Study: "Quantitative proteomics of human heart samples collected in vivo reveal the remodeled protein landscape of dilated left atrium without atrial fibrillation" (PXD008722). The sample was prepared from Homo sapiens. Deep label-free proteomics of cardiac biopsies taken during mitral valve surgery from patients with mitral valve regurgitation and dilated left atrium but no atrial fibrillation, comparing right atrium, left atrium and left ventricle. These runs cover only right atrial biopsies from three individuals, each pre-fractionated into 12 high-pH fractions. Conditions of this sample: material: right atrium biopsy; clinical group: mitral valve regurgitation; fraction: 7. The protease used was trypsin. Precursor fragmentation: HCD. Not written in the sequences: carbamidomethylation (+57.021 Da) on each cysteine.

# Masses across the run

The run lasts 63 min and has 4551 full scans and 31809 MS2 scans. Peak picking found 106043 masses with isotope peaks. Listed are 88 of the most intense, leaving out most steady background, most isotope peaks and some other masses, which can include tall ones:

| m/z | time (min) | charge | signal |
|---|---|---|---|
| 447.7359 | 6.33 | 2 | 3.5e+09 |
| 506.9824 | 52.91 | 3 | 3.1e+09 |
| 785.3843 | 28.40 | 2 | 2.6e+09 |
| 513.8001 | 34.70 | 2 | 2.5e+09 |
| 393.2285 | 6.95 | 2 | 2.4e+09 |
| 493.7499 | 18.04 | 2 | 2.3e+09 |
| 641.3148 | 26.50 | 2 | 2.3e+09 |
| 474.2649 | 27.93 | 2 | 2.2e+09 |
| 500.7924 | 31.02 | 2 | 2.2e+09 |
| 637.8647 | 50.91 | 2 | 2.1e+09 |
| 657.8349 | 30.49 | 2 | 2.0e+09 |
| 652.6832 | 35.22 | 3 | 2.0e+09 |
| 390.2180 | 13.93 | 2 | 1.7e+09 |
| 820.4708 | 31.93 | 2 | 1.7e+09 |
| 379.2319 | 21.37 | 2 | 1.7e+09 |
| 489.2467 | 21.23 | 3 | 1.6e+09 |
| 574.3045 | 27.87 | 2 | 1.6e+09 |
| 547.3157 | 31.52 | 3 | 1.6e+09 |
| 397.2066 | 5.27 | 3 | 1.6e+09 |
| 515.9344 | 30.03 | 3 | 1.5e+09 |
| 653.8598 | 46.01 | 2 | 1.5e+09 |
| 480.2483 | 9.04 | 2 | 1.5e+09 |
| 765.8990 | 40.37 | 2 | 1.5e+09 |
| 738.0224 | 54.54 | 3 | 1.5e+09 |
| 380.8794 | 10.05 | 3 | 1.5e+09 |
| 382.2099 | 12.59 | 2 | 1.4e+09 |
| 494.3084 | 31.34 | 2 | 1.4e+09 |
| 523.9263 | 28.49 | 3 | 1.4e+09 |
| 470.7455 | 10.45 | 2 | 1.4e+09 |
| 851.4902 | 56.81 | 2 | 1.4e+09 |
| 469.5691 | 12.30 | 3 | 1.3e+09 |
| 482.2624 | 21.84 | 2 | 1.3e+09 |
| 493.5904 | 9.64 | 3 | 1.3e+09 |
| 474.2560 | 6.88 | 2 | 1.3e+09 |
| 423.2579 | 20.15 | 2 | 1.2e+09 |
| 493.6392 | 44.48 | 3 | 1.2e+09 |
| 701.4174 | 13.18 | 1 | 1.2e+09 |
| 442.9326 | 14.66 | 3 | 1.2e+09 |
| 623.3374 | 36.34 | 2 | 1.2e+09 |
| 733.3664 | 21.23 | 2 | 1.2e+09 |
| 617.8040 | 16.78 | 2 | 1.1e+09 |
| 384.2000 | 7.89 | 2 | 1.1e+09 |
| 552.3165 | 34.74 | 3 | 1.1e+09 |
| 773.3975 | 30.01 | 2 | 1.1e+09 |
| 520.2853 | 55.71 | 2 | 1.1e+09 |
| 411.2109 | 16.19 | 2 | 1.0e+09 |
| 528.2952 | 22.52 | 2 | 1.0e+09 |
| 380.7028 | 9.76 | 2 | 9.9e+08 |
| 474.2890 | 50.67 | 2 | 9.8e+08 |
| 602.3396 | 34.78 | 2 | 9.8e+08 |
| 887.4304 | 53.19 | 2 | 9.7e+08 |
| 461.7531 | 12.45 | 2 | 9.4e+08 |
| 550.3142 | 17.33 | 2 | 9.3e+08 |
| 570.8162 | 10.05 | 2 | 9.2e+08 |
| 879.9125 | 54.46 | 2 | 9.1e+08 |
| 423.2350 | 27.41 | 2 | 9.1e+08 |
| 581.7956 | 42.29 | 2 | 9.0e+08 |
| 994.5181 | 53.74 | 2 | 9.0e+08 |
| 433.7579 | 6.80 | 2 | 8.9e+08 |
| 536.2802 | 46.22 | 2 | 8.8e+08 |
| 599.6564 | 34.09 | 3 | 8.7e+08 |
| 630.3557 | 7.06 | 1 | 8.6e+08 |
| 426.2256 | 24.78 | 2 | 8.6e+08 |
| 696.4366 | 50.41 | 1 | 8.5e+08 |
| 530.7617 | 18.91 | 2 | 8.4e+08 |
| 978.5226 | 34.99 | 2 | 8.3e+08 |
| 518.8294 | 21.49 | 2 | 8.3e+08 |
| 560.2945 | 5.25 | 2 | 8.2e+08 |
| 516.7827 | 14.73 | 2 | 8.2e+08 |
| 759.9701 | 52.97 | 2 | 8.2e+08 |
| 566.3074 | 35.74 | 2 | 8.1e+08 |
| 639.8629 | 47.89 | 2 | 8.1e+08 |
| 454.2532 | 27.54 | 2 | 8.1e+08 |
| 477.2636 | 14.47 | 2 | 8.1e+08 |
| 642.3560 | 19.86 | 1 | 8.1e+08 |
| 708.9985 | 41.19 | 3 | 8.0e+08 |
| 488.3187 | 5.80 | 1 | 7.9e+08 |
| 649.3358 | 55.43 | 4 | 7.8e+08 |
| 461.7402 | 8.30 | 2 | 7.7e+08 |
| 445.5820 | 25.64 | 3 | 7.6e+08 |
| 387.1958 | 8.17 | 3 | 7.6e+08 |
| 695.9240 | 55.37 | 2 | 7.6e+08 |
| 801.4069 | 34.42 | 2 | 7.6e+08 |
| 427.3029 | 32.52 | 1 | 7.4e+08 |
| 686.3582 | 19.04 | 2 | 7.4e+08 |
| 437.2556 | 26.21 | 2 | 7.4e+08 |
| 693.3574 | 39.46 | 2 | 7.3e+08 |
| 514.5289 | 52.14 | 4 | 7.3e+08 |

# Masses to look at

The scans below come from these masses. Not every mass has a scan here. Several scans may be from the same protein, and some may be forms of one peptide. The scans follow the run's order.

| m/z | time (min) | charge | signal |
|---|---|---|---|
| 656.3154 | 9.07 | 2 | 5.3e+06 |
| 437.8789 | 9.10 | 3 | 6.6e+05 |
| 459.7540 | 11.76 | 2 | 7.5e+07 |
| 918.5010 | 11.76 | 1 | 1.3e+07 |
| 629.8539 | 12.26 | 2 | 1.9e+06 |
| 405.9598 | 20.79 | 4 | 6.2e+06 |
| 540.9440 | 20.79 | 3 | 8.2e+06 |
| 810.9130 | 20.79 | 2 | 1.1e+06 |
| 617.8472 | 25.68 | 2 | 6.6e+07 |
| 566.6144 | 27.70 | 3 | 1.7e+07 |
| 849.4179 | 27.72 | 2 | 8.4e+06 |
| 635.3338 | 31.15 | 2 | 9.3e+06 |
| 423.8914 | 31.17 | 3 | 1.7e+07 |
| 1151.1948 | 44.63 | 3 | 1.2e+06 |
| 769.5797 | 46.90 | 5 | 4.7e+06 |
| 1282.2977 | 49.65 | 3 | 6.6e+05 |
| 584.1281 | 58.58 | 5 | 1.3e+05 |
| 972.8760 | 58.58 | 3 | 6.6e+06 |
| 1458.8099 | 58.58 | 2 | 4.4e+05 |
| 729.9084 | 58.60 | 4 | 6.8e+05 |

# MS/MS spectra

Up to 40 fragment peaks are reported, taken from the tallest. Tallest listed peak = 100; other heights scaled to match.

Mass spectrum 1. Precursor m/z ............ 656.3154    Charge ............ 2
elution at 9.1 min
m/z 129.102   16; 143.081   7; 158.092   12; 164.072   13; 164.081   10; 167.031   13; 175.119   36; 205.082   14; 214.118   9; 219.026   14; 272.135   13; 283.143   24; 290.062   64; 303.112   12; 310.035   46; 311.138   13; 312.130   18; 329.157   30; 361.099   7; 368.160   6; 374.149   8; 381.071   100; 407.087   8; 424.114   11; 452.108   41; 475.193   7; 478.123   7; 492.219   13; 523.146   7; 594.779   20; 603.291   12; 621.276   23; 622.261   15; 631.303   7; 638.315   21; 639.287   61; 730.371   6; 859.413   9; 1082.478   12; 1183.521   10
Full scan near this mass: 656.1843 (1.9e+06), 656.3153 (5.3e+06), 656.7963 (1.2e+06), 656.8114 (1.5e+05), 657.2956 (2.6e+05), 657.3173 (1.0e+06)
Explained peaks:
| m/z | ion |
|---|---|
| 175.12 | y1 +R |
| 1082.48 | y10 |
| 1183.52 | y11 +T |
| 158.09 | y1-NH3 |
Likeliest peptide: KTSEMEASSSVR - good

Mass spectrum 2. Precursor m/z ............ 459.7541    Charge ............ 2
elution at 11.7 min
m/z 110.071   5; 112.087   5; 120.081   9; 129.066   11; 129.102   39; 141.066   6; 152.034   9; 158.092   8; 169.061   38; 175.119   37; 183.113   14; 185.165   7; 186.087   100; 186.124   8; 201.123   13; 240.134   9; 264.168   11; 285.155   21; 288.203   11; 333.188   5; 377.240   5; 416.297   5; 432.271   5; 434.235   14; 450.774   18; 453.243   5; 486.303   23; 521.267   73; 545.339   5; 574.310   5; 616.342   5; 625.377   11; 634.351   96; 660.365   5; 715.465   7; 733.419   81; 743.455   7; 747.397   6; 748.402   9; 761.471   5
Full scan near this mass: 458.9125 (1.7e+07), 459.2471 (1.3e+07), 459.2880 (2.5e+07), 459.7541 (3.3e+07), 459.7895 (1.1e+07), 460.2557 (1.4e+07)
Explained peaks:
| m/z | ion |
|---|---|
| 175.12 | y1 +R |
| 333.19 | y3 +SA |
| 434.24 | y4 +T |
| 521.27 | y5 +S |
| 634.35 | y6 +L |
| 733.42 | y7 +V |
| 186.09 | b2 +GQ |
| 285.16 | b3 +V |
| 616.34 | y6-H2O |
| 169.06 | b2-NH3 |
| 158.09 | a2 |
| 183.11 | internal LS-H2O |
| 201.12 | internal LS |
| 112.09 | imm R-NH3 |
Likeliest peptide: GQVLSTSAR - firm
Looks chimeric with: EVGKDVSDEKLR, 3+, precursor 458.91. Ions: y2 288.20, y3 416.30, y4 545.34, y5 660.37, y6 747.40

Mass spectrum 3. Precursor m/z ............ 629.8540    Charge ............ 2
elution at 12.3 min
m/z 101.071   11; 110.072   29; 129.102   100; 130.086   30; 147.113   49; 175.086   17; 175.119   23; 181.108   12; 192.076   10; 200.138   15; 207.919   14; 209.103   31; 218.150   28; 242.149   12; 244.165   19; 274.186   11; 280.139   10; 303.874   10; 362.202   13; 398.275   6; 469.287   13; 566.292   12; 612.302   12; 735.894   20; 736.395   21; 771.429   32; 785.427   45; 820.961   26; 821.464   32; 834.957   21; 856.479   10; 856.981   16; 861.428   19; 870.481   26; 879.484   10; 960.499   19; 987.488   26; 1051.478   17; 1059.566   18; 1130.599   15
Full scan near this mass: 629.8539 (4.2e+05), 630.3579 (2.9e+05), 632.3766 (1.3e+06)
Explained peaks:
| m/z | ion |
|---|---|
| 147.11 | y1 +K |
| 362.20 | y3 +SQ |
| 861.43 | y7 |
| 960.50 | y8 +V |
| 1059.57 | y9 +V |
| 1130.60 | y10 +A |
| 200.14 | b2 +KA |
| 398.28 | b4 +VV |
| 129.10 | y1-H2O |
| 130.09 | y1-NH3 |
| 879.48 | b8-H2O |
| 101.07 | imm Q |
Likeliest peptide: KAVVQEEISQK - firm

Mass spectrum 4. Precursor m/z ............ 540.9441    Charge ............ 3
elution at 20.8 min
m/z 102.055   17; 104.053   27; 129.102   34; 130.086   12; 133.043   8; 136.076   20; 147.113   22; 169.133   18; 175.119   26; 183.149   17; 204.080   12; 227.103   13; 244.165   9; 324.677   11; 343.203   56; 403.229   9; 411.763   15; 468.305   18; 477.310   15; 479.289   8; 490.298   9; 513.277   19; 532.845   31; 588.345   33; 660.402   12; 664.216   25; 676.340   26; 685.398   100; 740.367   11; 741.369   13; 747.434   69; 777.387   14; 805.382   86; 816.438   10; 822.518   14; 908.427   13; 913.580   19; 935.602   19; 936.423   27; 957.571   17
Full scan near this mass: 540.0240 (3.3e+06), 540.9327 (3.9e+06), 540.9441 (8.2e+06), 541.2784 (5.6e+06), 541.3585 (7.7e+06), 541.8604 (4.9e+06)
Explained peaks:
| m/z | ion |
|---|---|
| 175.12 | y1 +R |
| 403.23 | y3 +LD |
| 588.35 | y5 +GK |
| 685.40 | y6 +P |
| 343.20 | y6²⁺ |
| 816.44 | y7 +M |
| 513.28 | b4 |
| 676.34 | b5 +Y |
| 805.38 | b6 +E |
| 936.42 | b7 +M |
| 777.39 | a6 |
| 908.43 | a7 |
| 102.06 | imm E |
| 104.05 | imm M |
| 136.08 | imm Y |
Likeliest peptide: IRDQYEMPGKLDR - firm

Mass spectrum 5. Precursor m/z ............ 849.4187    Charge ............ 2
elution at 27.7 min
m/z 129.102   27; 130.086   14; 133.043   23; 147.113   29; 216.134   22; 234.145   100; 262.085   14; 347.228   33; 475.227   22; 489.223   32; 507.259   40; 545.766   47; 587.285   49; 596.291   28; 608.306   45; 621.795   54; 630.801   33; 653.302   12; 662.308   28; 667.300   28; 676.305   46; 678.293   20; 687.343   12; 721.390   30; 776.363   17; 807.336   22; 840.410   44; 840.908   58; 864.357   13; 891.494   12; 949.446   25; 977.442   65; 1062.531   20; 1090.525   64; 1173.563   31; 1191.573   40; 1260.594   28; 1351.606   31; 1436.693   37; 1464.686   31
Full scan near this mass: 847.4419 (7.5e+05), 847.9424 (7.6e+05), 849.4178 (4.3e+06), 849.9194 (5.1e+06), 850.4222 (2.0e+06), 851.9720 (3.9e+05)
Explained peaks:
| m/z | ion |
|---|---|
| 147.11 | y1 +K |
| 234.15 | y2 +S |
| 347.23 | y3 +I |
| 507.26 | y4 +C |
| 608.31 | y5 +T |
| 721.39 | y6 +L |
| 891.49 | y8 +GI |
| 678.29 | b6 |
| 807.34 | b7 +E |
| 864.36 | b8 +G |
| 977.44 | b9 +I |
| 489.22 | b9²⁺ |
| 1090.53 | b10 +L |
| 545.77 | b10²⁺ |
| 1191.57 | b11 +T |
| 596.29 | b11²⁺ |
| 1351.61 | b12 +C |
| 676.31 | b12²⁺ |
| 1464.69 | b13 +I |
| 776.36 | b14²⁺ +S |
| 129.10 | y1-H2O |
| 130.09 | y1-NH3 |
| 216.13 | y2-H2O |
| 1173.56 | b11-H2O |
| 587.29 | b11-H2O²⁺ |
| 667.30 | b12-H2O²⁺ |
| 949.45 | a9 |
| 1062.53 | a10 |
| 1436.69 | a13 |
| 840.41 | p-H2O²⁺ |
| 840.91 | p-NH3²⁺ |
| 262.09 | internal TC |
| 133.04 | imm C(cam) |
Likeliest peptide: (pyro)-QASHRDEGILTCISK - firm

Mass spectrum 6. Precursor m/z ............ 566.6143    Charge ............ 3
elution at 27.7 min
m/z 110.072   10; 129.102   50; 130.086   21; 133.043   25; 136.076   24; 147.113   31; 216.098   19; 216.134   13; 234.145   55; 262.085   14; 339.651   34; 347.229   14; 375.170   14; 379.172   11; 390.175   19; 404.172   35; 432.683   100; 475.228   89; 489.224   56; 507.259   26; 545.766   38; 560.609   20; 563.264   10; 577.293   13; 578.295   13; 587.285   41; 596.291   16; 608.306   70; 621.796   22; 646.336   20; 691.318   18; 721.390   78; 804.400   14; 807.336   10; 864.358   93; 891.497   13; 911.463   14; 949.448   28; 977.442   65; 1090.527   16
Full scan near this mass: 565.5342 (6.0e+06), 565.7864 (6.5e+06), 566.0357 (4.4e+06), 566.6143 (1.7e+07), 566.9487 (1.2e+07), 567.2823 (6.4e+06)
The same neutral mass as scan 5, at another charge and at about the same time. Shared peaks include scan 5's b11²⁺, y1, y2, y3, y4, y5, y6 and y8.
Explained peaks:
| m/z | ion |
|---|---|
| 147.11 | y1 +K |
| 234.15 | y2 +S |
| 347.23 | y3 +I |
| 507.26 | y4 +C |
| 608.31 | y5 +T |
| 721.39 | y6 +L |
| 891.50 | y8 +GI |
| 646.34 | y11²⁺ +RDE |
| 563.26 | b5 |
| 339.65 | b6²⁺ +D |
| 807.34 | b7 +E |
| 404.17 | b7²⁺ |
| 864.36 | b8 +G |
| 432.68 | b8²⁺ |
| 977.44 | b9 +I |
| 489.22 | b9²⁺ |
| 1090.53 | b10 +L |
| 545.77 | b10²⁺ |
| 596.29 | b11²⁺ +T |
| 129.10 | y1-H2O |
| 130.09 | y1-NH3 |
| 216.13 | y2-H2O |
| 587.29 | b11-H2O²⁺ |
| 949.45 | a9 |
| 560.61 | p-H2O³⁺ |
| 262.09 | internal TC |
| 375.17 | internal LTC |
| 110.07 | imm H |
| 133.04 | imm C(cam) |
Likeliest peptide: (pyro)-QASHRDEGILTCISK - firm

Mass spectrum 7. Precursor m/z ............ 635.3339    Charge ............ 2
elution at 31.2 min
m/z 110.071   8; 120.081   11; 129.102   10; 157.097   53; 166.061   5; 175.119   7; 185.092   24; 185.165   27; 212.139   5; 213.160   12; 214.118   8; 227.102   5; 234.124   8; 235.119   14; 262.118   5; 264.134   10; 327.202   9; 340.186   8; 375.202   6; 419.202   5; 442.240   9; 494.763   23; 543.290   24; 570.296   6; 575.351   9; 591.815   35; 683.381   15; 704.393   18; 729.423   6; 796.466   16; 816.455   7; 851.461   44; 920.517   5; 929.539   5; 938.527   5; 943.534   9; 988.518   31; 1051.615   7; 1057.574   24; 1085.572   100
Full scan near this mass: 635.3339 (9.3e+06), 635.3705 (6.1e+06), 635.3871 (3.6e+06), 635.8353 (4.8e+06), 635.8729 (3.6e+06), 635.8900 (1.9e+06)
Explained peaks:
| m/z | ion |
|---|---|
| 175.12 | y1 +R |
| 575.35 | y5 |
| 704.39 | y6 +E |
| 851.46 | y7 +F |
| 988.52 | y8 +H |
| 494.76 | y8²⁺ |
| 1085.57 | y9 +P |
| 543.29 | y9²⁺ |
| 591.82 | y10²⁺ +P |
| 185.09 | b2 +SP |
| 419.20 | b4 +PH |
| 264.13 | b3-H2O |
| 157.10 | a2 |
| 235.12 | internal PH |
| 110.07 | imm H |
| 120.08 | imm F |
Likeliest peptide: SPPHFELSSLR - firm
Looks chimeric with: IVNFLLQHSAK, 2+, precursor 635.37. Ions: b2 213.16, b3 327.20, y4 442.24, y5 570.30, y6 683.38, y7 796.47, y8 943.53, y9 1057.57

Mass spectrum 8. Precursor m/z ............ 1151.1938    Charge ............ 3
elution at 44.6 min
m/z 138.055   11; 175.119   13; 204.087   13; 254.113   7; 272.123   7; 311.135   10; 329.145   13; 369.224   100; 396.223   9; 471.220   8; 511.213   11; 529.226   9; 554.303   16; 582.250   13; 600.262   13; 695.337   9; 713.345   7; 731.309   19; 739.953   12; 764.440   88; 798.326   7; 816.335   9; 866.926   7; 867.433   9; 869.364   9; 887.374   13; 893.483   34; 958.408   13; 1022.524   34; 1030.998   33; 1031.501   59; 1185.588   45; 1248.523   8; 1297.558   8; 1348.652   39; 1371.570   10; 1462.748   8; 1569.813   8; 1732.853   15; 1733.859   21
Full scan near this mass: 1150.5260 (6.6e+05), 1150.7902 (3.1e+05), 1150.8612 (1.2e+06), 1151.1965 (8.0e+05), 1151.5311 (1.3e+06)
Explained peaks:
| m/z | ion |
|---|---|
| 175.12 | y1 +R |
| 369.22 | y3 +PP |
| 554.30 | y5 +GQ |
| 764.44 | y7 +PL |
| 893.48 | y8 +E |
| 1022.52 | y9 +E |
| 1185.59 | y10 +Y |
| 1348.65 | y11 +Y |
| 1732.85 | y15 |
| 866.93 | y15²⁺ |
| 1031.00 | y19²⁺ |
| 529.23 | b5 |
| 600.26 | b6 +A |
| 816.34 | b8 +SE |
| 887.37 | b9 +A |
| 958.41 | b10 +A |
| 511.21 | b5-H2O |
| 582.25 | b6-H2O |
| 798.33 | b8-H2O |
| 869.36 | b9-H2O |
| 1371.57 | b15-H2O |
| 254.11 | internal EAA-H2O |
| 272.12 | internal EAA |
| 311.14 | internal AEQ-H2O |
| 329.15 | internal AEQ |
| 396.22 | internal PLGQ |
| 867.43 | y15²⁺ isotope |
| 1031.50 | y19²⁺ isotope |
| 1733.86 | y15 isotope |
Likeliest peptide: EAEQAASEAAGGDTTPGSSPSSLYYEEPLGQPPR isolated at M+2 - good; alternatively EAQEAASEAAGGDTTPGSSPSSLYYEEPLGQPPR isolated at M+2 - speculative
Two adjacent residues could be the other way round.

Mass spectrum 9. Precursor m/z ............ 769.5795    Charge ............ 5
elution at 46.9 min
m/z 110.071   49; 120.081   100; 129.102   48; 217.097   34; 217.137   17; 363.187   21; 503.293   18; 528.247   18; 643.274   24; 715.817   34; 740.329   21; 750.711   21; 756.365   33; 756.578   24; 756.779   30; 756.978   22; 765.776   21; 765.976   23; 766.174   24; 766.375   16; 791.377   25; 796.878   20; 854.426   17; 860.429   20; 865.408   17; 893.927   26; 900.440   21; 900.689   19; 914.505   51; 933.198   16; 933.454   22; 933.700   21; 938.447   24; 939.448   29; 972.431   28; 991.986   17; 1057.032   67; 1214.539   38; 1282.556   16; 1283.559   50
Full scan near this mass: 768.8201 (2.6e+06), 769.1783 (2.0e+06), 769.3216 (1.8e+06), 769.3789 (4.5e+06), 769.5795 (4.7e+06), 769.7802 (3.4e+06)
Explained peaks:
| m/z | ion |
|---|---|
| 528.25 | y4 |
| 643.27 | y5 +D |
| 756.37 | y6 +L |
| 972.43 | y8 +SE |
| 740.33 | y12²⁺ |
| 796.88 | y13²⁺ +L |
| 865.41 | y14²⁺ +H |
| 1057.03 | b18²⁺ |
| 750.71 | b19³⁺ +H |
| 860.43 | b22³⁺ +LSE |
| 129.10 | y1-H2O |
| 217.14 | a2 |
| 765.78 | p-NH3⁵⁺ |
| 110.07 | imm H |
| 120.08 | imm F |
| 765.98 | p-NH3⁵⁺ isotope |
| 766.17 | p-NH3⁵⁺ 2nd isotope |
| 766.38 | p-NH3⁵⁺ 3rd isotope |
Likeliest peptide: IMAEREDEELLRPVTTTQHLSEYKSELDFM(ox)SK isolated at M+2 - good

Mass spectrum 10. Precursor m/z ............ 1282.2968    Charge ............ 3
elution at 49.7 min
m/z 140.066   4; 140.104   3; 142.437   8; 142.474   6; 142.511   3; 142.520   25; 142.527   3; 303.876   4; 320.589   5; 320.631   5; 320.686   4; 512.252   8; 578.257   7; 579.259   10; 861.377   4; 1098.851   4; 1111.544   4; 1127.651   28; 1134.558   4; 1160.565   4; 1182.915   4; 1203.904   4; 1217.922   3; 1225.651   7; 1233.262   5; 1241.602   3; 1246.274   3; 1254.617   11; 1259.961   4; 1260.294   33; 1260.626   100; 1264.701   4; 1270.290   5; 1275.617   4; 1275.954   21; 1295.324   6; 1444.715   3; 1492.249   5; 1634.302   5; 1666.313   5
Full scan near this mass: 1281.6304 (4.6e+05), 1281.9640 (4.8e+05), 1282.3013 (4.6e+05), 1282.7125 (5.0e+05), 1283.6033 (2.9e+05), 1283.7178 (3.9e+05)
Explained peaks:
| m/z | ion |
|---|---|
| 512.25 | y4 |
| 861.38 | b7 |
| 1259.96 | p-CH4SO³⁺ |
| 1275.62 | p-NH3³⁺ |
| 1260.29 | p-CH4SO³⁺ isotope |
| 1260.63 | p-CH4SO³⁺ 2nd isotope |
| 1275.95 | p-NH3³⁺ isotope |
Likeliest peptide: IM(ox)AEREDEELLRPVTTTQHLSEYKSELDFMSK isolated at M+3 - tentative

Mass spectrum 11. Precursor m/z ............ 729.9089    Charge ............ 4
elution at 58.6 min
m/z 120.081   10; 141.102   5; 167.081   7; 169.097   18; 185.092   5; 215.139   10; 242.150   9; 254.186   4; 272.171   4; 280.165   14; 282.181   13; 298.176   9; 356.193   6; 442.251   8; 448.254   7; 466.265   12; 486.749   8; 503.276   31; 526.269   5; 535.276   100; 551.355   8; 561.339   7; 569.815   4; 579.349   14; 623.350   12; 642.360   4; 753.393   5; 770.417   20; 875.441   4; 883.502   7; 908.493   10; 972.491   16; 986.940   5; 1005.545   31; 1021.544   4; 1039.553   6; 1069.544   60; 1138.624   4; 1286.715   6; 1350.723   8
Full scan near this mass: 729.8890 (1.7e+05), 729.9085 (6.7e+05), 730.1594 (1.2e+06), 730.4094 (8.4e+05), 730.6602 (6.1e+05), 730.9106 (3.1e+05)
Explained peaks:
| m/z | ion |
|---|---|
| 272.17 | y2 +PR |
| 875.44 | y8 |
| 972.49 | y9 +P |
| 486.75 | y9²⁺ |
| 1069.54 | y10 +P |
| 535.28 | y10²⁺ |
| 1350.72 | y13 +PAI |
| 242.15 | b2 +IQ |
| 356.19 | b3 +N |
| 623.35 | b6 +PVA |
| 770.42 | b7 +F |
| 883.50 | b8 +L |
| 908.49 | y9-CH4SO |
| 1005.55 | y10-CH4SO |
| 503.28 | y10-CH4SO²⁺ |
| 526.27 | y10-H2O²⁺ |
| 1286.72 | y13-CH4SO |
| 753.39 | b7-NH3 |
| 1039.55 | b10-H2O |
| 1138.62 | b11-H2O |
| 141.10 | internal PA-CO |
| 167.08 | internal PS-H2O |
| 169.10 | internal PA |
| 185.09 | internal PS |
| 280.17 | internal LPS-H2O |
| 282.18 | internal LPA |
| 298.18 | internal LPS |
| 466.27 | internal PSLPA |
| 579.35 | internal PSLPAI |
| 120.08 | imm F |
Likeliest peptide: IQNPVAFLSSVLPSLPAIPPTNAM(ox)GLPR - good

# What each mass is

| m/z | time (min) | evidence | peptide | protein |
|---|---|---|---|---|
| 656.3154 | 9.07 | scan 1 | KTSEMEASSSVR | TTN |
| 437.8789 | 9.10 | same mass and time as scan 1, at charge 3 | KTSEMEASSSVR | TTN |
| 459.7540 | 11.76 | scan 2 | GQVLSTSAR | TTN |
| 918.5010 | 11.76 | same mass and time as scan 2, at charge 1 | GQVLSTSAR | TTN |
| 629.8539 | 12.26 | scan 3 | KAVVQEEISQK | TTN |
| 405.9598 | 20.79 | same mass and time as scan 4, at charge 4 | IRDQYEMPGKLDR | TTN |
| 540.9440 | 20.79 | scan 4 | IRDQYEMPGKLDR | TTN |
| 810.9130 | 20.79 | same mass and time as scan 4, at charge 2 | IRDQYEMPGKLDR | TTN |
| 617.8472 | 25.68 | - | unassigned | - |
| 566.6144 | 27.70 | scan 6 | (pyro)-QASHRDEGILTCISK | TTN |
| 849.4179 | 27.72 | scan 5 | (pyro)-QASHRDEGILTCISK | TTN |
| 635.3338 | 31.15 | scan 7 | SPPHFELSSLR | TTN |
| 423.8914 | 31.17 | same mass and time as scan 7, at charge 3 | SPPHFELSSLR | TTN |
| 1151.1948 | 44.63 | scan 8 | EAEQAASEAAGGDTTPGSSPSSLYYEEPLGQPPR isolated at M+2 | MYPN |
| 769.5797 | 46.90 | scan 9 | IMAEREDEELLRPVTTTQHLSEYKSELDFM(ox)SK isolated at M+2 | TTN |
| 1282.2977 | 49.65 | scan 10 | IM(ox)AEREDEELLRPVTTTQHLSEYKSELDFMSK isolated at M+3 (uncertain) | TTN, if the peptide is right |
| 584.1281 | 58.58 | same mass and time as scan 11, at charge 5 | IQNPVAFLSSVLPSLPAIPPTNAM(ox)GLPR | MYPN |
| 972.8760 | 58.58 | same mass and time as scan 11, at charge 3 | IQNPVAFLSSVLPSLPAIPPTNAM(ox)GLPR | MYPN |
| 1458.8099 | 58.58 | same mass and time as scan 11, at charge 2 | IQNPVAFLSSVLPSLPAIPPTNAM(ox)GLPR | MYPN |
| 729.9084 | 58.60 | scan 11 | IQNPVAFLSSVLPSLPAIPPTNAM(ox)GLPR | MYPN |

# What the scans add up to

- Scans 1, 2, 3, 4, 5, 6, 7 and 9: 7 peptides of Titin (TTN, Q8WZ42). These scans cover residues 32933-32945, 33058-33068, 33123-33154, 33428-33439, 33525-33533, 33892-33902 and 34025-34039 of its 34350 residues. Scan 10 may belong here too.
- Scans 8 and 11: 2 peptides of Myopalladin (MYPN, Q86TC9). These scans cover residues 237-270 and 823-850 of its 1320 residues.